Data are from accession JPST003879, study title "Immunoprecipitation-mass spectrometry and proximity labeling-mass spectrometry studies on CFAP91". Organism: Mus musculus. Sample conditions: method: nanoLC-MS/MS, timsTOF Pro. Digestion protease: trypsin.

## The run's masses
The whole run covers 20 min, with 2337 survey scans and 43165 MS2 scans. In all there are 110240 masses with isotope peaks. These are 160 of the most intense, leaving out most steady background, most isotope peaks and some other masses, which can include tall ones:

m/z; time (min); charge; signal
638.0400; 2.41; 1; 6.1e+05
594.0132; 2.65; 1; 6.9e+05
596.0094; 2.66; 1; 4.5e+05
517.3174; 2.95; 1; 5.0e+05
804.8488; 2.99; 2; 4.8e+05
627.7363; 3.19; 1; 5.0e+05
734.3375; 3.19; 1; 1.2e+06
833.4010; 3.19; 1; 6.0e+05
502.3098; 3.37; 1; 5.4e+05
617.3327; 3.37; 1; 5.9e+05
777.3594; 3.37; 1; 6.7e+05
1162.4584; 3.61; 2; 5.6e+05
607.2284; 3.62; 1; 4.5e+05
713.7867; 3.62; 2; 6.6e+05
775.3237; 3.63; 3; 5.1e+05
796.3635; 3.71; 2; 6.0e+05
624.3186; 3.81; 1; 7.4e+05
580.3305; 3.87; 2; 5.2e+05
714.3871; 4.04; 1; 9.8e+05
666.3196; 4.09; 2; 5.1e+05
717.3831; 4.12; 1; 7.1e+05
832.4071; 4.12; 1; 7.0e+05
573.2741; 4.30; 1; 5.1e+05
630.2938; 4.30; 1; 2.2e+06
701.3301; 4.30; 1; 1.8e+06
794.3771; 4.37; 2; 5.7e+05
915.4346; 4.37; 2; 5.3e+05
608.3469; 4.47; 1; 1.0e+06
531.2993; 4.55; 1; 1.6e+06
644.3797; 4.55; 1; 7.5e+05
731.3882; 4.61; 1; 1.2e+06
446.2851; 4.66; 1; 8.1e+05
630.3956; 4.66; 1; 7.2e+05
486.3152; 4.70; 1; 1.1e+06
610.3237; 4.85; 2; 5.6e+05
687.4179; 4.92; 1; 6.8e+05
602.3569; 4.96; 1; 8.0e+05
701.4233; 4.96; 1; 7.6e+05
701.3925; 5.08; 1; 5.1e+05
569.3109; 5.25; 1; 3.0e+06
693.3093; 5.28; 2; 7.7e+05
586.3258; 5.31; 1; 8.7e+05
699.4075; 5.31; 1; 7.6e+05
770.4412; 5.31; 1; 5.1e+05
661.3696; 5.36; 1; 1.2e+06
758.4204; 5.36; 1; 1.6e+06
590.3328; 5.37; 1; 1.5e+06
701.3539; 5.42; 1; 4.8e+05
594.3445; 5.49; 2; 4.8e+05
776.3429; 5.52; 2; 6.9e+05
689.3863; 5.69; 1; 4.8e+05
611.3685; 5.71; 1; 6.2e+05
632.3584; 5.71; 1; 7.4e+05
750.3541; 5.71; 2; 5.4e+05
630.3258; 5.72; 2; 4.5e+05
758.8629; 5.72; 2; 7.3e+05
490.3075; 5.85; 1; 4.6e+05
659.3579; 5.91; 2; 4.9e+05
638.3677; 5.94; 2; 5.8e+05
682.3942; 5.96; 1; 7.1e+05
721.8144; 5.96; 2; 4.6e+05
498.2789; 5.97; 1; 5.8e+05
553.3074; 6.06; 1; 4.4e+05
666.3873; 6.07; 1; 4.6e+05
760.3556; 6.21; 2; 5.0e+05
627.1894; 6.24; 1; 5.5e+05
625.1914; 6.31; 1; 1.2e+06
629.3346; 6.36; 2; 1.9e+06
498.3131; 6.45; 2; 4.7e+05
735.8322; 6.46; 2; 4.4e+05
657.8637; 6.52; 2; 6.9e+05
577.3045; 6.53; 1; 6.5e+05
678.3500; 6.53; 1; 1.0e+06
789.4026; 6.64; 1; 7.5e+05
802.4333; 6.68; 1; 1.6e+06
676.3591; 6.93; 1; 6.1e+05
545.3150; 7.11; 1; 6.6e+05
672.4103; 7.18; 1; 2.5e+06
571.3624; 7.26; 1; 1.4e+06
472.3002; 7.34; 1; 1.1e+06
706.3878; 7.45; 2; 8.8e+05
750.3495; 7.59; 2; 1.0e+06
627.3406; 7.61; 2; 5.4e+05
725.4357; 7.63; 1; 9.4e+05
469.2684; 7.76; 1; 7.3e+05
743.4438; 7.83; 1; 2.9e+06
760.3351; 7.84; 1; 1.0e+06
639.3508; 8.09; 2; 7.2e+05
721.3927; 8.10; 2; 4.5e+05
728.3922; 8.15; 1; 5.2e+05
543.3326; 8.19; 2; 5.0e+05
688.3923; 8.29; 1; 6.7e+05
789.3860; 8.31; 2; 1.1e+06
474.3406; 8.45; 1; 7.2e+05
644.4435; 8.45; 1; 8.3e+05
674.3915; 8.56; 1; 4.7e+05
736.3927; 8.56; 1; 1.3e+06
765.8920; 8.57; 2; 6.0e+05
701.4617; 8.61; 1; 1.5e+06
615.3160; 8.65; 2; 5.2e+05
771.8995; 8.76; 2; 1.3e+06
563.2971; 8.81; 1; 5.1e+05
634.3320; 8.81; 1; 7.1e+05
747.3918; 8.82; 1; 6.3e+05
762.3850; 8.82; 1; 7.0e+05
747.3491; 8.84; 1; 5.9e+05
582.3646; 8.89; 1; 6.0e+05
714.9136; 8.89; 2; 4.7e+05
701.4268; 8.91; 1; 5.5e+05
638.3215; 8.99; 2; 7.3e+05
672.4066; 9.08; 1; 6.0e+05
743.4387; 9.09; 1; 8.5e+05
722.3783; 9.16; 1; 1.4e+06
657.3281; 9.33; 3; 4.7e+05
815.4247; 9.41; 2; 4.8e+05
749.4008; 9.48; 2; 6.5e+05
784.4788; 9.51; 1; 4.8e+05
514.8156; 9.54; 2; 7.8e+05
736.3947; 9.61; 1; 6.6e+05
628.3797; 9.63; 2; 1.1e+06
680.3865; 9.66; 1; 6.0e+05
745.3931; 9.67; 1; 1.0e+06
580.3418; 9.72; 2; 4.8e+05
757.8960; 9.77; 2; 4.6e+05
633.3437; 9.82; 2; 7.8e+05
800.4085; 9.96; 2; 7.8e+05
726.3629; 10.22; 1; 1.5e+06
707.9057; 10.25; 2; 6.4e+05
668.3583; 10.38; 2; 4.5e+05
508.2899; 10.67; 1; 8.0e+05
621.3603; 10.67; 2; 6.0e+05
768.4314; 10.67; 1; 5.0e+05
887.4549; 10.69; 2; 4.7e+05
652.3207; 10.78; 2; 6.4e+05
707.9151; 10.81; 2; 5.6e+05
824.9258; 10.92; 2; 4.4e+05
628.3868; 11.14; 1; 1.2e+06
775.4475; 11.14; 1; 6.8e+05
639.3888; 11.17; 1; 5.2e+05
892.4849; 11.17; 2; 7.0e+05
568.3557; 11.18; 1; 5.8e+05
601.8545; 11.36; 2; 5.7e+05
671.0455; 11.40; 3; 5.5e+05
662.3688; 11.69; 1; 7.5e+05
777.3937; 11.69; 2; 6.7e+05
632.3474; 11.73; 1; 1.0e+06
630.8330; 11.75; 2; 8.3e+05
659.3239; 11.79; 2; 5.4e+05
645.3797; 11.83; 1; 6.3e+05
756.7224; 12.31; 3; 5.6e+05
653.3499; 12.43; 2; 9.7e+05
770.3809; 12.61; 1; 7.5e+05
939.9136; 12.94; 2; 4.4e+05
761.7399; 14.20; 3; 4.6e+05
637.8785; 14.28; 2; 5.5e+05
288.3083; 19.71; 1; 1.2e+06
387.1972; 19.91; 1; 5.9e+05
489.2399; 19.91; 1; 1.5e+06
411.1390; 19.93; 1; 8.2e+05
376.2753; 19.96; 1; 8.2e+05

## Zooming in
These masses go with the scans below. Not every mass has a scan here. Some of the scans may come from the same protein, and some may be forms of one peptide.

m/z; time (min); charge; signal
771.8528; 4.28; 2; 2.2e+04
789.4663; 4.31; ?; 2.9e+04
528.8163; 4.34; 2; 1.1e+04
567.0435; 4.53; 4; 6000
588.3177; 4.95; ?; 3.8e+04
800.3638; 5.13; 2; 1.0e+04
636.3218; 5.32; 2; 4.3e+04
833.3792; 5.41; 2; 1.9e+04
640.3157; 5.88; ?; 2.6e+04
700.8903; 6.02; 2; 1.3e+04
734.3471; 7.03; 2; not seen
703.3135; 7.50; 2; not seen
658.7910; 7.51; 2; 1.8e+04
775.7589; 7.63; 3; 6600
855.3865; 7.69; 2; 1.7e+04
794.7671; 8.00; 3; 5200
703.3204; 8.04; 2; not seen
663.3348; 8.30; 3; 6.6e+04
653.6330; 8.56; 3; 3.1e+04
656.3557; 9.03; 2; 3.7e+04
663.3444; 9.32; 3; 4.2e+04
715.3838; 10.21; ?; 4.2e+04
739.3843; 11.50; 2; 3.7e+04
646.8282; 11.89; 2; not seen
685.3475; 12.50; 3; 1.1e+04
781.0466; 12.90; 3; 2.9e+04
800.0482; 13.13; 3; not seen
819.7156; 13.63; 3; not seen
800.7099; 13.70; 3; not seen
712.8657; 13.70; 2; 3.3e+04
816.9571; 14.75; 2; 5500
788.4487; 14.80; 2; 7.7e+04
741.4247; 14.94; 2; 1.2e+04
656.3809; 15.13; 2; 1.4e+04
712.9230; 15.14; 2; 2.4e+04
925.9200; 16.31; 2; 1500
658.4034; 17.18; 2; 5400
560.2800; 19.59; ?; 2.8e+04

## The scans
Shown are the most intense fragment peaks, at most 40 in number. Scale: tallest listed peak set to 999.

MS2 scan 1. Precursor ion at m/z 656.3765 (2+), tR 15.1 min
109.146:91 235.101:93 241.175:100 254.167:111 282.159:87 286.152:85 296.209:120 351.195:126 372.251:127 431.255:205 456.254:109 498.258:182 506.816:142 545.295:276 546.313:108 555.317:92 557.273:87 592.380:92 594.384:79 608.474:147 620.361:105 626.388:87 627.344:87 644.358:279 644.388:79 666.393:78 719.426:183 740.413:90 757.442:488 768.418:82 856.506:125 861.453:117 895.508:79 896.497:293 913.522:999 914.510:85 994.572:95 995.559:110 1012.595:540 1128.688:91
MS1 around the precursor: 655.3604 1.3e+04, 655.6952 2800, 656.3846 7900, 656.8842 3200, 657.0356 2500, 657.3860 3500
Match: GELVGVLVNHFK - highly likely, 90%
Fragment annotation: b5 456.254, y4 545.295, b6 555.317, y5 644.358, y6-NH3 740.413, y6 757.442, y7 856.506, y8-NH3 896.497, y8 913.522, y9-NH3 995.559, y9 1012.595

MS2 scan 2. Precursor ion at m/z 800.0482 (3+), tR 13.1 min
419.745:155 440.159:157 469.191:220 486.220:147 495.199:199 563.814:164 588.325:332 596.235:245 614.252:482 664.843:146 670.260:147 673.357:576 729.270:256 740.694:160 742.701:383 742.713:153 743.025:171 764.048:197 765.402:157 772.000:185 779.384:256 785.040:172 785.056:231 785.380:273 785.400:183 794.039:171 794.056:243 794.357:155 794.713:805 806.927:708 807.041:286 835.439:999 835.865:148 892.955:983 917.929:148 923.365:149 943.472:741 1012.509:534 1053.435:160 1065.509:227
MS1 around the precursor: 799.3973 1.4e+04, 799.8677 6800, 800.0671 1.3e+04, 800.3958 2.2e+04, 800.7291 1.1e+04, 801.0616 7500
Match: (+57.02)-DPDQTDGPGLGYLSSHIANVER - less likely, 15%; alternatively DPD(+57.02)QTDGPGLGYLSSHIANVER - less likely, 10%; alternatively D(+57.02)PDQTDGPGLGYLSSHIANVER - less likely, 10%; alternatively something else - more likely than not, 65%
The peaks do not settle the modification site.
Fragment annotation, taking the likeliest candidate: b5-H2O 596.235, b5 614.252, y12-NH3(2+) 664.843, y12(2+) 673.357, b6 729.270, y21(3+) 742.701, prec-H2O(3+) 794.039, prec-NH3(3+) 794.357, y15(2+) 806.927, y16(2+) 835.439, y17(2+) 892.955, y18(2+) 943.472, y9 1012.509, b10 1053.435

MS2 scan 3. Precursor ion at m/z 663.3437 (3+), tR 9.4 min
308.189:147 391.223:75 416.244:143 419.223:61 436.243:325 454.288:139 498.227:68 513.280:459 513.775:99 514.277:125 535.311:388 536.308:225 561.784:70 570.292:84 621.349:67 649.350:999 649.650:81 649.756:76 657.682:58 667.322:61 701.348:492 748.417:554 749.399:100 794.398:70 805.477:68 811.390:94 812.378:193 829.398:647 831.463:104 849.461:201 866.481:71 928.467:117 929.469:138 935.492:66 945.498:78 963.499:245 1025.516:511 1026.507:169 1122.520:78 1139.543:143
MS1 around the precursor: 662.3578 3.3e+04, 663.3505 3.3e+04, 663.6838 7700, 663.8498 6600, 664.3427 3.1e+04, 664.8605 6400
Match: (+57.02)-HLQVNVTNPVQC(+57.02)SLHGK - less likely, 20%; alternatively H(+57.02)LQVNVTNPVQC(+57.02)SLHGK - less likely, 15%; alternatively something else - more likely than not, 65%
The peaks do not settle the modification site.
Fragment annotation, taking the likeliest candidate: y10(2+) 570.292, a5 621.349, b5 649.350, y6 701.348, b6 748.417, y7-H2O 811.390, y7-NH3 812.378, y7 829.398, b7-H2O 831.463, b7 849.461, y8 928.467, b8-H2O 945.498, b8 963.499, y9 1025.516, y10-NH3 1122.520, y10 1139.543

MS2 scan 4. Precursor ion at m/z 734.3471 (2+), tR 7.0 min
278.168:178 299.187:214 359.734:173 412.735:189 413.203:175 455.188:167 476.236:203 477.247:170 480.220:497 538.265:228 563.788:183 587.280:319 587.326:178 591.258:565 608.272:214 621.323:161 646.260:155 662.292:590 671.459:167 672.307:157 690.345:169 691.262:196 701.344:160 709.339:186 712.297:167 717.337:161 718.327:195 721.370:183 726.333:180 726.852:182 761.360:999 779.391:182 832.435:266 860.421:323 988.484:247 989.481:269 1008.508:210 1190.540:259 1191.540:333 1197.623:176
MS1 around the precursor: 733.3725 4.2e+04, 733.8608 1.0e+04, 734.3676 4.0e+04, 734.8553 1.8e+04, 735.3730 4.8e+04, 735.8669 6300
Match: (+57.02)-RFDDAVVQSDMK - about even, 45%; alternatively RFD(+57.02)DAVVQSDMK - less likely, 15%; alternatively something else - about even, 40%
The peaks do not settle the modification site.
Fragment annotation, taking the likeliest candidate: y4 480.220, b9(2+) 538.265, b4 591.258, y5 608.272, b5 662.292, b6 761.360, a7 832.435, b7 860.421, b8 988.484, b8 iso1 989.481, b10 1190.540, b10 iso1 1191.540

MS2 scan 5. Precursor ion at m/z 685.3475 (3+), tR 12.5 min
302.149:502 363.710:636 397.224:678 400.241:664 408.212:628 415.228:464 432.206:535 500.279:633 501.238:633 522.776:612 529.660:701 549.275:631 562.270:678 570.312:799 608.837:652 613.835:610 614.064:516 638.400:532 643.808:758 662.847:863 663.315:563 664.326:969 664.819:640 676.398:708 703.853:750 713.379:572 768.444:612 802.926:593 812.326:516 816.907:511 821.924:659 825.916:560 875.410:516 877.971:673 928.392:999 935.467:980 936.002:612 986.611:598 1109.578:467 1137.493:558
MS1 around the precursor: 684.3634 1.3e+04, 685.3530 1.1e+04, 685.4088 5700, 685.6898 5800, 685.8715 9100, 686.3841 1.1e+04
Match: (+57.02)-GADLSLVDSLGHNALHYSK - less likely, 20%; alternatively MAAPWWRAAFFGIGRC(+57.02)R as its M+1 isotope - less likely, 10%; alternatively something else - more likely than not, 70%
Different peptides fit this precursor.
Fragment annotation, taking the likeliest candidate: y7-NH3(2+) 408.212, b5 501.238, y10(2+) 570.312, b7 713.379

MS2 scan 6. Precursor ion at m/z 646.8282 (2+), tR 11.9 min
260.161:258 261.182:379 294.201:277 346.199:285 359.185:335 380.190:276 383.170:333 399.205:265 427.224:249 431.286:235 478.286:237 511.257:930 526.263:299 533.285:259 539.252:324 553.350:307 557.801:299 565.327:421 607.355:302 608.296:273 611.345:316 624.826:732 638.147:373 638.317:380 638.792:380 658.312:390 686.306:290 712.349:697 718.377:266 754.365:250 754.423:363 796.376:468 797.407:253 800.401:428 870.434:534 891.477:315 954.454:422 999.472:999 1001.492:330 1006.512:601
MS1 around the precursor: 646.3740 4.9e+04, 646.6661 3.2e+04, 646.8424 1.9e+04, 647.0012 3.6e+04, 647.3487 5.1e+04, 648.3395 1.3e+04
Match: M(+57.02)VNHFIAEFK - about even, 40%; alternatively (+57.02)-MVNHFIAEFK - less likely, 20%; alternatively something else - about even, 40%
The peaks do not settle the modification site.
Fragment annotation, taking the likeliest candidate: b4 539.252, y5 607.355, prec-NH3(2+) 638.317, a5 658.312, b5 686.306, y6 754.423, b7 870.434, y7 891.477, b8 999.472

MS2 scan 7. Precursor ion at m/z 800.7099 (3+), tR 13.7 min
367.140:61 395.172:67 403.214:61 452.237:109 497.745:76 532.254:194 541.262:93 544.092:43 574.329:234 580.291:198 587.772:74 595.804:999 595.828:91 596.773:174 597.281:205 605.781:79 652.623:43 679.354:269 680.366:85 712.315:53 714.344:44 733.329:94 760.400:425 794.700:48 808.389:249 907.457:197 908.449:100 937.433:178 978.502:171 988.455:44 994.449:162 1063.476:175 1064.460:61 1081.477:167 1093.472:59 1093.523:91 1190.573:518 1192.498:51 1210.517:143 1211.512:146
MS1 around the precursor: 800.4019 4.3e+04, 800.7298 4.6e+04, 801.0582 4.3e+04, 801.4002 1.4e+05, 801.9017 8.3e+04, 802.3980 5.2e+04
Match: SQHVQVEEGSEPDAFWEALGGK - almost certain, 99%
Fragment annotation: b10-H2O(2+) 532.254, y6 574.329, b5 580.291, y11(2+) 595.804, b11-H2O(2+) 596.773, b11(2+) 605.781, b6 679.354, y7 760.400, prec-H2O(3+) 794.700, b7 808.389, y8 907.457, b8 937.433, y9 978.502, b9 994.449, b10-H2O 1063.476, b10-NH3 1064.460, b10 1081.477, y10 1093.523, y11 1190.573, b11 1210.517, b11 iso1 1211.512

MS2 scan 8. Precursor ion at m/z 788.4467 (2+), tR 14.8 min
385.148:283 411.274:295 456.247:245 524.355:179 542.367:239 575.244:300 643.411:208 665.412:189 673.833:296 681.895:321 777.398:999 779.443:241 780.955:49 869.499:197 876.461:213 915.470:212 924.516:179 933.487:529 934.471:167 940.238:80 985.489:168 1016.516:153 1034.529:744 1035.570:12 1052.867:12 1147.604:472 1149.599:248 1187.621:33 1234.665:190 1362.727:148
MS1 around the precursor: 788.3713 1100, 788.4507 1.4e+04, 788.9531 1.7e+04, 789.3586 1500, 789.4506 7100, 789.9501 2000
Match: TILTLTGVSSLEDVK - highly likely, 90%
Fragment annotation: b6 643.411, y7 777.398, prec-H2O(2+) 779.443, y8 876.461, y9-H2O 915.470, y9 933.487, y10-H2O 1016.516, y10 1034.529, y11 1147.604

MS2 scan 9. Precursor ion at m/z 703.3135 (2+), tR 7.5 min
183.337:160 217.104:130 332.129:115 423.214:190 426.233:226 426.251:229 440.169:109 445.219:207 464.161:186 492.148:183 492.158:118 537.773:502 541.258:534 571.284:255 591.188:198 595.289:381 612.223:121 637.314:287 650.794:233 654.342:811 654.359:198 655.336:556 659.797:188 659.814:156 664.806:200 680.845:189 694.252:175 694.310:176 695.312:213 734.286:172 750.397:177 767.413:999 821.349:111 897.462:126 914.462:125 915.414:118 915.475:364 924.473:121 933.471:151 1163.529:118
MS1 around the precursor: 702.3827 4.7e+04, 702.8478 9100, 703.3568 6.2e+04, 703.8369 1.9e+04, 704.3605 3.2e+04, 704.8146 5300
Match: SEDC(+57.02)FILDH(+57.02)GR - more likely than not, 70%; alternatively something else - less likely, 30%
Fragment annotation: y3 426.233, b4 492.148, y8(2+) 537.773, y4 541.258, y9(2+) 595.289, y5-NH3 637.314, y10-H2O(2+) 650.794, y5 654.342, y10(2+) 659.797, prec-H2O(2+) 694.310, b6-H2O 734.286, y6-NH3 750.397, y7-NH3 897.462

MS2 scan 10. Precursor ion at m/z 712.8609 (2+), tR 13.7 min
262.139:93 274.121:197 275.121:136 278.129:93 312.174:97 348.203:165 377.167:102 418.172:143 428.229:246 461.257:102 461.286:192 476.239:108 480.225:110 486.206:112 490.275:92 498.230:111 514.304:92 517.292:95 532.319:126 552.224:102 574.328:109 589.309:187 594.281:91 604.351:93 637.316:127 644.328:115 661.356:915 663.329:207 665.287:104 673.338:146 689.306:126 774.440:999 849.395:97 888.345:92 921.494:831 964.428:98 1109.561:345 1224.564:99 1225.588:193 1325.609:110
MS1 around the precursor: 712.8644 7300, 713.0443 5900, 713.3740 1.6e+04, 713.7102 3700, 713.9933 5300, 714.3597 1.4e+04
Match: VTDGMFLEALNSK - almost certain, 99%
Fragment annotation: y8(2+) 461.257, b5-H2O 486.206, y5-H2O 514.304, y5 532.319, y6-NH3 644.328, y6 661.356, y12(2+) 663.329, y7 774.440, y8 921.494, b9 964.428, y10 1109.561

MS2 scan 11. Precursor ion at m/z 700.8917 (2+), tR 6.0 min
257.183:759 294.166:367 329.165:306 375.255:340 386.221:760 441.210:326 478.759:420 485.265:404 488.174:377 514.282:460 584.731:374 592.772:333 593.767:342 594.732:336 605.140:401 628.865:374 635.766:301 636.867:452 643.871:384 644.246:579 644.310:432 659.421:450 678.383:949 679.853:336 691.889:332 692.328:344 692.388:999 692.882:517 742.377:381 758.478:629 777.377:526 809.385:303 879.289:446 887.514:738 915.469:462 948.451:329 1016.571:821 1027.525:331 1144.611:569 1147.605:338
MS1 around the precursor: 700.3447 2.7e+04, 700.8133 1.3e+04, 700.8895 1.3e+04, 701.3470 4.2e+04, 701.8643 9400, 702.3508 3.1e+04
Match: (+57.02)-AKEQEVTALVQK - more likely than not, 80%; alternatively something else - less likely, 20%
Fragment annotation: b9(2+) 514.282, y11(2+) 636.867, y6 659.421, prec-H2O(2+) 691.889, prec-NH3(2+) 692.388, b6 742.377, y7 758.478, y8 887.514, b9 1027.525, y10 1144.611

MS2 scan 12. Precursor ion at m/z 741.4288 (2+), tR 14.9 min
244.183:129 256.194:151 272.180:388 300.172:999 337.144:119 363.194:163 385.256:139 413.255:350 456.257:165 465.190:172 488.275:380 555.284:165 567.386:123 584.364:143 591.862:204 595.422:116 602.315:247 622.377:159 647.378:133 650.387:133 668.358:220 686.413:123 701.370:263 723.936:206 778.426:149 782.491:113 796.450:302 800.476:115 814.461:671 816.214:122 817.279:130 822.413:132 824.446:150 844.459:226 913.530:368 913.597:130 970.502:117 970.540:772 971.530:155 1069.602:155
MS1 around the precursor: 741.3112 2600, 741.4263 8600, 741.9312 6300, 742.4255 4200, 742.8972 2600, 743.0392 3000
Match: IGELVGVLVNH(+57.02)FK - more likely than not, 70%; alternatively something else - less likely, 30%
Fragment annotation: y10(2+) 591.862, y4 602.315, y11-H2O(2+) 647.378, b7-H2O 650.387, y5 701.370, y6 814.461, y7 913.530, y8 970.540, y9 1069.602

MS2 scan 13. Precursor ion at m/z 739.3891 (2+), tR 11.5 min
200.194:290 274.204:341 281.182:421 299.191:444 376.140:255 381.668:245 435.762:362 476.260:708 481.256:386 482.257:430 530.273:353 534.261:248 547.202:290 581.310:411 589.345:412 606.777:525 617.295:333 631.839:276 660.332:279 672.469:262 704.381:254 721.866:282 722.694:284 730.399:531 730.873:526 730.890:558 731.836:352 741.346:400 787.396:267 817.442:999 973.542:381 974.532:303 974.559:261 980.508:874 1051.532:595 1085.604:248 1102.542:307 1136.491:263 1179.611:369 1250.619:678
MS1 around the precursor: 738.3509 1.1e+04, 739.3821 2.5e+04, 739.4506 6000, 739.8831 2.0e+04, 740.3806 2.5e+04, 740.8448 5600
Match: QVAQAYEVLSDVR - highly likely, 90%
Fragment annotation: prec-NH3(2+) 730.873, y7 817.442, y8 980.508, y9 1051.532, y10 1179.611, y11 1250.619

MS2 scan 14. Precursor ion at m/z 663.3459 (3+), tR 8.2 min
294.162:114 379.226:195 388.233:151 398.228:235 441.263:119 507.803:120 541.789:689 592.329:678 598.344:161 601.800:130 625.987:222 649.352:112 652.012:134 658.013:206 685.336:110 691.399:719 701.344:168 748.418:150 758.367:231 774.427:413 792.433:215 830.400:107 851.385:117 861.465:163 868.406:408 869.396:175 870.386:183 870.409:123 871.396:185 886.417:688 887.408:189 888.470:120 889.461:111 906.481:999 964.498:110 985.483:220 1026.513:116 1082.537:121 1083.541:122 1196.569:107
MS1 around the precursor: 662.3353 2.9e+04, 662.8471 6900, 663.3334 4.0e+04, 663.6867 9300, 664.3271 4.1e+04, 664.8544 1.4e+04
Match: HLQVNVTNPVQC(+57.02)SLH(+57.02)GK - less likely, 35%; alternatively something else - more likely than not, 65%
Fragment annotation: b5 592.329, int PVQC(+57.02)SL 685.336, b6 691.399, y6 758.367, b7-H2O 774.427, b7 792.433, y7-H2O 868.406, y7-NH3 869.396, y7 886.417, b8-H2O 888.470, b8-NH3 889.461, b8 906.481, y8 985.483, y9 1082.537, y9 iso1 1083.541, y10 1196.569

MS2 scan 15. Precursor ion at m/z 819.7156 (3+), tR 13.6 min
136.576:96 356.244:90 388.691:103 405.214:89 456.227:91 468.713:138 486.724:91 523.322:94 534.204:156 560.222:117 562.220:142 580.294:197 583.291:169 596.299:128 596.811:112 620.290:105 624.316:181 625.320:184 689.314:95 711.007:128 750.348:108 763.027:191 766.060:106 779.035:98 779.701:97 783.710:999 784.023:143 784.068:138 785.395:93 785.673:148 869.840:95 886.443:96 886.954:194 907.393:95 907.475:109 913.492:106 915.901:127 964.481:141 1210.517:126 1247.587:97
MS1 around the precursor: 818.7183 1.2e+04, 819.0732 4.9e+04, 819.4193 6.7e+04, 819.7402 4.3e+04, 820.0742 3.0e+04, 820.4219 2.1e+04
Match: no confident match

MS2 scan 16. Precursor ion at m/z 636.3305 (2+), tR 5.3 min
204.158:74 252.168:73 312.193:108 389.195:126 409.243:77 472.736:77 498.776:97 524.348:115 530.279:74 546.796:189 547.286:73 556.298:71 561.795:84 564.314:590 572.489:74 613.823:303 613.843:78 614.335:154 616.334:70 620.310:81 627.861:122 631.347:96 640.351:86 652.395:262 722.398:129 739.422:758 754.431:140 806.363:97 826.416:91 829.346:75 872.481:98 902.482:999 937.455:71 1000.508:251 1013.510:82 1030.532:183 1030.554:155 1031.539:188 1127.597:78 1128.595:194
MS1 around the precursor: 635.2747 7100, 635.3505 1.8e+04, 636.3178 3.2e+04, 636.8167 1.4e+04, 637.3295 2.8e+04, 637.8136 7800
Match: (+57.02)-SPQYSQVIHR - more likely than not, 80%; alternatively something else - less likely, 20%
Fragment annotation: y5 652.395, y6-NH3 722.398, y6 739.422, y7 902.482, y8-NH3 1013.510, y8 1030.532, y8 iso1 1031.539, y9 1127.597

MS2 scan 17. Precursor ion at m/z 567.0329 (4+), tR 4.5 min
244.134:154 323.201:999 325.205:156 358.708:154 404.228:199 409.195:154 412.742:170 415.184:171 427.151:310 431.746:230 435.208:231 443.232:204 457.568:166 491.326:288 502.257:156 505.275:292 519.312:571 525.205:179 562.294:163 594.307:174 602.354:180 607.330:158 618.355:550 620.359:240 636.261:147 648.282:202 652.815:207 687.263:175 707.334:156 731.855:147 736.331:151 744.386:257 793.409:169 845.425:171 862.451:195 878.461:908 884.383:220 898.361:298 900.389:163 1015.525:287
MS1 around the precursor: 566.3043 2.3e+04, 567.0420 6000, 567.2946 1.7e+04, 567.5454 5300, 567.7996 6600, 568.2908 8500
Match: (+57.02)-HKPVTNQVEC(+57.02)HPYLTQEK - less likely, 35%; alternatively something else - more likely than not, 65%
Fragment annotation: y4-H2O(2+) 244.134, int VTNQ 443.232, y4 505.275, b4 519.312, b5-H2O 602.354, y5 618.355, b5 620.359, y10(2+) 652.815, b7-NH3 845.425, b7 862.451, y7 878.461, y8 1015.525

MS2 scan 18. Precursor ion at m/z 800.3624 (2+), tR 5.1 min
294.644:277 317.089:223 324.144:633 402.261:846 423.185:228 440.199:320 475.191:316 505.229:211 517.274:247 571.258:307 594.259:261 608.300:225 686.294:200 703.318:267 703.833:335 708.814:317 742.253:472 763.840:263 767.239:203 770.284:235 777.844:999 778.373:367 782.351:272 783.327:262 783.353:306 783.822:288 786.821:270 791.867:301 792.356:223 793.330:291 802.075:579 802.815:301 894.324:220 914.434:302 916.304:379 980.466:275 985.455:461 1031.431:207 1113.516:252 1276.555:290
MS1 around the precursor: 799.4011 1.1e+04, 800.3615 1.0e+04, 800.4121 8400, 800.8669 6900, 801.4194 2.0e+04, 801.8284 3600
Match: H(+57.02)EYQANGPEDLNR - less likely, 15%; alternatively (+57.02)-HEYQANGPEDLNR - less likely, 10%; alternatively HE(+57.02)YQANGPEDLNR - less likely, 10%; alternatively something else - more likely than not, 65%
The peaks do not settle the modification site.
Fragment annotation, taking the likeliest candidate: y4 517.274, b5 686.294, y12(2+) 703.318, y7-NH3 783.353, y8 914.434, y9 985.455, y10 1113.516

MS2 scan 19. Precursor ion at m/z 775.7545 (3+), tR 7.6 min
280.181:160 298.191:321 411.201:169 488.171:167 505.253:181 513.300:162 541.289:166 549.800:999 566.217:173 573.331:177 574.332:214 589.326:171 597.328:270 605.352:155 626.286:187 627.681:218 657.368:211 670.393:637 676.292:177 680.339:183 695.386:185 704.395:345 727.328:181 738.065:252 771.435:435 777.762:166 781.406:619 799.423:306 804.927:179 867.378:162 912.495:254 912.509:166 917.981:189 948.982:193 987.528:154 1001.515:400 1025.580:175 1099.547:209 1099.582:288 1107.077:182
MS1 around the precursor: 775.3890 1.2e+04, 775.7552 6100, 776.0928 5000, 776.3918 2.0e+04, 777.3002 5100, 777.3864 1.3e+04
Match: LTTLPEKEITTPTETPNSKPK - highly likely, 90%
Fragment annotation: b9(2+) 513.300, y10-NH3(2+) 541.289, y10(2+) 549.800, y5 573.331, int PEKEI 597.328, b11-H2O(2+) 605.352, y6 670.393, b13-H2O(2+) 704.395, y20(3+) 738.065, y7 771.435, b8 912.509, y17(2+) 948.982, y9 1001.515, b9 1025.580

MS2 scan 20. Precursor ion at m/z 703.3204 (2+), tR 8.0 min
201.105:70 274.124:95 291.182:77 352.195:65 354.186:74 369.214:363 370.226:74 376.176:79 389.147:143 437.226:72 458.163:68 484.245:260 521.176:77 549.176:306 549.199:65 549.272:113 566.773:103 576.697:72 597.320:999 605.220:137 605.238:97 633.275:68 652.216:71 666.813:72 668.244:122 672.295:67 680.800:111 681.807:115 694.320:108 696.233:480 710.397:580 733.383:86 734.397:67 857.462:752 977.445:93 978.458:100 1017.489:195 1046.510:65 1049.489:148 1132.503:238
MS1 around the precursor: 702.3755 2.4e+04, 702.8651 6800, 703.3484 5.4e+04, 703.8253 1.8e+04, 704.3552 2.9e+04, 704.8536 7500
Match: (+57.02)-SEDC(+57.02)FILDHGR - less likely, 35%; alternatively something else - more likely than not, 65%
Fragment annotation: y9(2+) 566.773, y5 597.320, prec-H2O(2+) 694.320, b5 696.233, y6 710.397, y7 857.462, y8 1017.489, y9 1132.503

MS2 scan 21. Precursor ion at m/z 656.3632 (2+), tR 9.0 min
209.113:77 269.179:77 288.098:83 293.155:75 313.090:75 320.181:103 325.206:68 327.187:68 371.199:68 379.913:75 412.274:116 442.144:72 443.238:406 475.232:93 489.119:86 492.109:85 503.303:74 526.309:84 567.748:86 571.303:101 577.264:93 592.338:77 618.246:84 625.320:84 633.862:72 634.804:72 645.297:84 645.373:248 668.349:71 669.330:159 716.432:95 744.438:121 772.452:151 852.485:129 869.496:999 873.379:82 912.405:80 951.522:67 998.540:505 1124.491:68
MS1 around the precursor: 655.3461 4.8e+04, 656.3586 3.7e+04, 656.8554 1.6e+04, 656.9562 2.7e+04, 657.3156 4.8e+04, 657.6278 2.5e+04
Match: (+57.02)-AGKEPGLQIWR - more likely than not, 65%; alternatively AGK(+57.02)EPGLQIWR - less likely, 10%; alternatively something else - less likely, 25%
The peaks do not settle the modification site.
Fragment annotation, taking the likeliest candidate: y10(2+) 592.338, y6 772.452, y7 869.496, b9 951.522, y8 998.540

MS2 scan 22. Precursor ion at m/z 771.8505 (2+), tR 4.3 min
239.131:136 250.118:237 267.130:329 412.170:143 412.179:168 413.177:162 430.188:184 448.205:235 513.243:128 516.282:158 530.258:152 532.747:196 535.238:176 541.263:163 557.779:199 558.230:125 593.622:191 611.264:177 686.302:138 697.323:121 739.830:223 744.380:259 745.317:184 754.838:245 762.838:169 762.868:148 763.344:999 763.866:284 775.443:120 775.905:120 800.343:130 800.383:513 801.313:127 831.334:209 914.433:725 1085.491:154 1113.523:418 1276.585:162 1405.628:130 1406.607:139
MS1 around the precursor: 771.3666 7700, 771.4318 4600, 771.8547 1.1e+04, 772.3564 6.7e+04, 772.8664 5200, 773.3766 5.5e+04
Match: HEYQANGPEDLNR - almost certain, 99%
Fragment annotation: b4 558.230, b5-H2O 611.264, prec-H2O(2+) 762.838, prec-NH3(2+) 763.344, y7 800.383, y8 914.433, y10 1113.523, y11 1276.585, y12 1405.628

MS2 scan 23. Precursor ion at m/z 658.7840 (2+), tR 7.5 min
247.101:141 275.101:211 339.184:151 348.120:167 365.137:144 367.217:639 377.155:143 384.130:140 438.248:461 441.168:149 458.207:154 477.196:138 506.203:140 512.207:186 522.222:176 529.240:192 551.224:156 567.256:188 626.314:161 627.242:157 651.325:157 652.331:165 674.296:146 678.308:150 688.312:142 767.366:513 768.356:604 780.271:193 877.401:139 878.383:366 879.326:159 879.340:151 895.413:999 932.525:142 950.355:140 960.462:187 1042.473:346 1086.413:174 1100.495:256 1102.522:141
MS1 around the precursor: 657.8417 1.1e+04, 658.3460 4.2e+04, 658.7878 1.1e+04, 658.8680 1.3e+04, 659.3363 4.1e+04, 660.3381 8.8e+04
Match: (+57.02)-C(+57.02)GFQDDVAYGK - more likely than not, 65%; alternatively something else - less likely, 35%
Fragment annotation: y6 652.331, y7 767.366, b6 780.271, y8-H2O 877.401, y8-NH3 878.383, b7 879.326, y8 895.413, b8 950.355, y9 1042.473

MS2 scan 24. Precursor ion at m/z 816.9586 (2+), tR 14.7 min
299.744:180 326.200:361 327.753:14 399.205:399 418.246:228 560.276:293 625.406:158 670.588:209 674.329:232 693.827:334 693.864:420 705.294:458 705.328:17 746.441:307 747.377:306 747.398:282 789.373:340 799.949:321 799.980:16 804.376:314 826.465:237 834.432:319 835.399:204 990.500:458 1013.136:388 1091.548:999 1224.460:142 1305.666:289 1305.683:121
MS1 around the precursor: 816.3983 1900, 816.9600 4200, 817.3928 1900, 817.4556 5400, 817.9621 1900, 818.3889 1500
Match: TILTLTGVSSLED(+57.02)VK - less likely, 20%; alternatively TILTLTGVSSLE(+57.02)DVK - less likely, 15%; alternatively something else - more likely than not, 65%
The peaks do not settle the modification site.
Fragment annotation, taking the likeliest candidate: y6 747.398, y7 834.432, y9 990.500, y10 1091.548, y12 1305.683

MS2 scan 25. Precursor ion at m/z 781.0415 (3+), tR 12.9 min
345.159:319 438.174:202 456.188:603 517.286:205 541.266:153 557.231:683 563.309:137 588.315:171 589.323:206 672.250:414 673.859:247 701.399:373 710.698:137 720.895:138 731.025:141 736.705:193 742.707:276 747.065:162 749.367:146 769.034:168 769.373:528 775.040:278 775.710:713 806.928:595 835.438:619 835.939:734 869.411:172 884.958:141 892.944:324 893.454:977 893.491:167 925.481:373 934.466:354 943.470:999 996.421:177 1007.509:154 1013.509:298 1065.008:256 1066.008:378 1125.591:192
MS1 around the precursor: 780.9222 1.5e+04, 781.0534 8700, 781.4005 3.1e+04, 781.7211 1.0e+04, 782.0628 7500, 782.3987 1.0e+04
Match: DPDQTDGPGLGYLSSHIANVER - almost certain, 99%
Fragment annotation: b5 557.231, y10(2+) 563.309, y5 588.315, b6 672.250, y6 701.399, y13-H2O(2+) 720.895, prec-H2O(3+) 775.040, y15(2+) 806.928, y16(2+) 835.438, y16(2+) iso1 835.939, y17(2+) 892.944, y8 925.481, y18-H2O(2+) 934.466, y18(2+) 943.470, b10 996.421, y19(2+) 1007.509, y20(2+) 1065.008, y10 1125.591

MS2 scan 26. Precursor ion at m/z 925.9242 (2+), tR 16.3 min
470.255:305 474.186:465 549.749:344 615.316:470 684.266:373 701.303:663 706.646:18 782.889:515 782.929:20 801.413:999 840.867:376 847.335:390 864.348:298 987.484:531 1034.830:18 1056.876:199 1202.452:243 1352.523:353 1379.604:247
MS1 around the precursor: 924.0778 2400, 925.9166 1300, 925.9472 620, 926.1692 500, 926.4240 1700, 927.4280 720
Match: LGWDDNYWSVDPLDR - highly likely, 90%
Fragment annotation: y5 615.316, b6-NH3 684.266, b6 701.303, y7 801.413, y13(2+) 840.867, b7-NH3 847.335, b7 864.348, y8 987.484, y11 1379.604

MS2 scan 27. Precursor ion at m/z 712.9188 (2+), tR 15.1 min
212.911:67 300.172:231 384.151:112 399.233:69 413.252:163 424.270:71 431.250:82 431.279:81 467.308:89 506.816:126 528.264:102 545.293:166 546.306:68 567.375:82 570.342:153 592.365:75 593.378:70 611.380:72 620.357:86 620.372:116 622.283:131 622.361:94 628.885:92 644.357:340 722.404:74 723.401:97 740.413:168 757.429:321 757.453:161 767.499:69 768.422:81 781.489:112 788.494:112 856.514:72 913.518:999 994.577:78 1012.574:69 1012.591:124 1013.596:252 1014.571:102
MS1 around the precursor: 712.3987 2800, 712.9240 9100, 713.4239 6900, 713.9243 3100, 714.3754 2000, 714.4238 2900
Relative to scan 1, the neutral mass is about 113.08 Da heavier. The two peak together, so the shorter may have broken off the longer in the ion source. The peaks in common include scan 1's y4, y5, y6, y7, y8 and y9.
Match: IGELVGVLVNHFK - almost certain, 99%
Fragment annotation: y4-NH3 528.264, y4 545.293, y5 644.357, y6-NH3 740.413, y6 757.429, b8 781.489, y7 856.514, y8 913.518, b10 994.577, y9 1012.591

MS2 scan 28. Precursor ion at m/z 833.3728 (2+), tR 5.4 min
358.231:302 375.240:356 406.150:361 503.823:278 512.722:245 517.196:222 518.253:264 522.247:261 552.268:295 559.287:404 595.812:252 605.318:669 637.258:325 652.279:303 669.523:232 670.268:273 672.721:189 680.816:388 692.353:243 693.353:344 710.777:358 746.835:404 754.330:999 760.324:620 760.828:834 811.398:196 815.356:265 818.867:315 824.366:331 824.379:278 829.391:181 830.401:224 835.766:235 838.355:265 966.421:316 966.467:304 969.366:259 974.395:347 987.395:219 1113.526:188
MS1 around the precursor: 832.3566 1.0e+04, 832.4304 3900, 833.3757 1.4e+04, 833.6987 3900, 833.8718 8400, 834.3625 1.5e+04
Match: SAFSC(+57.02)FHHSTEEVK - almost certain, 99%
Fragment annotation: y5 605.318, b11-H2O(2+) 637.258, y6 692.353, b12(2+) 710.777, y12(2+) 754.330, b13(2+) 760.324, b13(2+) iso1 760.828, y7-H2O 811.398, prec-H2O(2+) 824.366, y7 829.391, y8 966.467, b8 974.395, y9 1113.526

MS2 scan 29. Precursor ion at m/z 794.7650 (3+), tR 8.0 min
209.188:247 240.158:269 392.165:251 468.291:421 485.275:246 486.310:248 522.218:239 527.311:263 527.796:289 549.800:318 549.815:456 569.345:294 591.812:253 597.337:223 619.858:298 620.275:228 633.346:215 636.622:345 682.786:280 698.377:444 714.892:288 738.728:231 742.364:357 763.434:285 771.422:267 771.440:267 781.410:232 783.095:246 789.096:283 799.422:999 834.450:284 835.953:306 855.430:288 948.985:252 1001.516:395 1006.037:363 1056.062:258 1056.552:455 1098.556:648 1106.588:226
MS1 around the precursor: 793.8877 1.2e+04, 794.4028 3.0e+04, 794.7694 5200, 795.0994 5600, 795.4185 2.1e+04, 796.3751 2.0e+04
Match: (+57.02)-LTTLPEKEITTPTETPNSKPK - less likely, 30%; alternatively something else - more likely than not, 70%
Fragment annotation: b8(2+) 485.275, y10(2+) 549.800, y11-NH3(2+) 591.812, y13-H2O(2+) 698.377, y7 771.440, prec-NH3(3+) 789.096, y15(2+) 835.953, y17(2+) 948.985, y9 1001.516, y19(2+) 1056.062, y20(2+) 1106.588

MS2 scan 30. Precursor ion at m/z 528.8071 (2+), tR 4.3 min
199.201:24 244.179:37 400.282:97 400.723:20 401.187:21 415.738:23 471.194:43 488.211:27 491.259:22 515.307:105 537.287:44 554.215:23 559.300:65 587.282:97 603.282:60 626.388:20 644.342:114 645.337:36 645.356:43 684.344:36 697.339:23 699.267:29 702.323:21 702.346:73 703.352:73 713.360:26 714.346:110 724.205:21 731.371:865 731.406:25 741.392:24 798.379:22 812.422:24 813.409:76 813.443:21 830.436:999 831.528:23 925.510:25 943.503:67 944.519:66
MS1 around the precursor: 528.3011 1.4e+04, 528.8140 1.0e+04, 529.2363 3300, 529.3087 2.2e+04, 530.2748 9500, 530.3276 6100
Match: LIVSEDRPK - almost certain, 99%
Fragment annotation: int SEDR 488.211, y5 644.342, y6-H2O 713.360, y6-NH3 714.346, y6 731.371, y7-H2O 812.422, y7-NH3 813.409, b7 813.443, y7 830.436, y8-H2O 925.510, y8 943.503

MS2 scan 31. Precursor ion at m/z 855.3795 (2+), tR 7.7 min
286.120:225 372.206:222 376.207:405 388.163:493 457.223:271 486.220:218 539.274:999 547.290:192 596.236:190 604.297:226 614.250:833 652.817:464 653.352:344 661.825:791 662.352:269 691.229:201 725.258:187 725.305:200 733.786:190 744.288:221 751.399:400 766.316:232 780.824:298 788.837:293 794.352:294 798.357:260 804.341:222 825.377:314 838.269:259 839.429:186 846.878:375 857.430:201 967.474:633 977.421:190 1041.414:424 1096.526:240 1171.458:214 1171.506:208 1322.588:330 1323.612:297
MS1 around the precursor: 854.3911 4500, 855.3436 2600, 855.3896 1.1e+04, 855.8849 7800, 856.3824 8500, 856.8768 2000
Match: unidentified

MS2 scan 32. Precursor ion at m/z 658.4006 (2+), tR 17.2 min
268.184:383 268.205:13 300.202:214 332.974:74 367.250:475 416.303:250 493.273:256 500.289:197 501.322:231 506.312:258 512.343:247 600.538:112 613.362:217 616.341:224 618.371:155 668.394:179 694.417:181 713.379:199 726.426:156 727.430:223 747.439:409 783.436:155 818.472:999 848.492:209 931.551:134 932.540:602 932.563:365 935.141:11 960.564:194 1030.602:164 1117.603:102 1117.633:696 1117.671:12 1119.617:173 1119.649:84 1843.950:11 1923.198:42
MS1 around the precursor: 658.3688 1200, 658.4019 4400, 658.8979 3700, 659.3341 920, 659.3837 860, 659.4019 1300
Match: VVSVIAE(+57.02)LLSTK - less likely, 35%; alternatively something else - more likely than not, 65%
Fragment annotation: y6 747.439, y7 818.472, y8 931.551, y9 1030.602, y10 1117.633

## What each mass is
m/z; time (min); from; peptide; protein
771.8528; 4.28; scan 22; HEYQANGPEDLNR; Dstn
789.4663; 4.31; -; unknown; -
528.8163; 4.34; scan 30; LIVSEDRPK; Cabs1
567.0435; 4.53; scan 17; (+57.02)-HKPVTNQVEC(+57.02)HPYLTQEK (only a guess); Akr1b8, if the peptide is right
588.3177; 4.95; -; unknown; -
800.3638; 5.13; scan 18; H(+57.02)EYQANGPEDLNR (only a guess); Dstn, if the peptide is right
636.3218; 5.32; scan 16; (+57.02)-SPQYSQVIHR (uncertain); Selenbp1 (or a close relative), if the peptide is right
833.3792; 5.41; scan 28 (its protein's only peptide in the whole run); SAFSC(+57.02)FHHSTEEVK; Expressed sequence AU015836 (B1ASY6) (rests on one peptide)
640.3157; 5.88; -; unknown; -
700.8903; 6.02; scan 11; (+57.02)-AKEQEVTALVQK (uncertain); Rai14, if the peptide is right
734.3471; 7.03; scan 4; (+57.02)-RFDDAVVQSDMK (only a guess); Hspa8, if the peptide is right
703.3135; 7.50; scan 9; SEDC(+57.02)FILDH(+57.02)GR (uncertain); Gsn, if the peptide is right
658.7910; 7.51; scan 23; (+57.02)-C(+57.02)GFQDDVAYGK (uncertain); Myo1d, if the peptide is right
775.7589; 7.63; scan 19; LTTLPEKEITTPTETPNSKPK; Cabs1
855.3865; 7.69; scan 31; unknown; -
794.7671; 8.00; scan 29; (+57.02)-LTTLPEKEITTPTETPNSKPK (only a guess); Cabs1, if the peptide is right
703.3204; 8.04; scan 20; (+57.02)-SEDC(+57.02)FILDHGR (only a guess); Gsn, if the peptide is right
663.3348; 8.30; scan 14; HLQVNVTNPVQC(+57.02)SLH(+57.02)GK (only a guess); Myo1d, if the peptide is right
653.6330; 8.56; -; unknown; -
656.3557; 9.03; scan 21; (+57.02)-AGKEPGLQIWR (uncertain); Gsn, if the peptide is right
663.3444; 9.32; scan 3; (+57.02)-HLQVNVTNPVQC(+57.02)SLHGK (only a guess); Myo1d, if the peptide is right
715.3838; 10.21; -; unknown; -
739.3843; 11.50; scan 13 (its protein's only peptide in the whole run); QVAQAYEVLSDVR; Dnajb3 (rests on one peptide)
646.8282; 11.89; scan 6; M(+57.02)VNHFIAEFK (only a guess); Hspa8, if the peptide is right
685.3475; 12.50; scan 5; (+57.02)-GADLSLVDSLGHNALHYSK (only a guess); Rai14, if the peptide is right
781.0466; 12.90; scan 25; DPDQTDGPGLGYLSSHIANVER; Gsn
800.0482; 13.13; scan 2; (+57.02)-DPDQTDGPGLGYLSSHIANVER (only a guess); Gsn, if the peptide is right
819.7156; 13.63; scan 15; unknown; -
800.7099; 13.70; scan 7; SQHVQVEEGSEPDAFWEALGGK; Gsn
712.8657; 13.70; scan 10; VTDGMFLEALNSK; Myo1d
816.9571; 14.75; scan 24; TILTLTGVSSLED(+57.02)VK (only a guess); Pgp, if the peptide is right
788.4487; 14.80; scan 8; TILTLTGVSSLEDVK; Pgp
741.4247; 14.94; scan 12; IGELVGVLVNH(+57.02)FK (uncertain); Myo1d, if the peptide is right
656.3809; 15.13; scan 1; GELVGVLVNHFK; Myo1d
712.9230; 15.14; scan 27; IGELVGVLVNHFK; Myo1d
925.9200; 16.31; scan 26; LGWDDNYWSVDPLDR; Gsn
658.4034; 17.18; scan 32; VVSVIAE(+57.02)LLSTK (only a guess); Myo1d, if the peptide is right
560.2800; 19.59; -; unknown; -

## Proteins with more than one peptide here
- Scans 1, 10 and 27: 3 peptides of Unconventional myosin-Id (Myo1d, Q5SYD0). These scans cover residues 466-478 and 942-954 of its 1006 residues. Scans 3, 12, 14, 23 and 32 may belong here too.
- Scans 7, 25 and 26: 3 peptides of Gelsolin (Gsn, P13020). These scans cover residues 396-417, 625-646 and 759-773 of its 780 residues. Scans 2, 9, 20 and 21 may belong here too.
- Scans 19 and 30: 2 peptides of Calcium-binding and spermatid-specific protein 1 (Cabs1, Q8C633). These scans cover residues 86-106 and 239-247 of its 391 residues. Scan 29 may belong here too.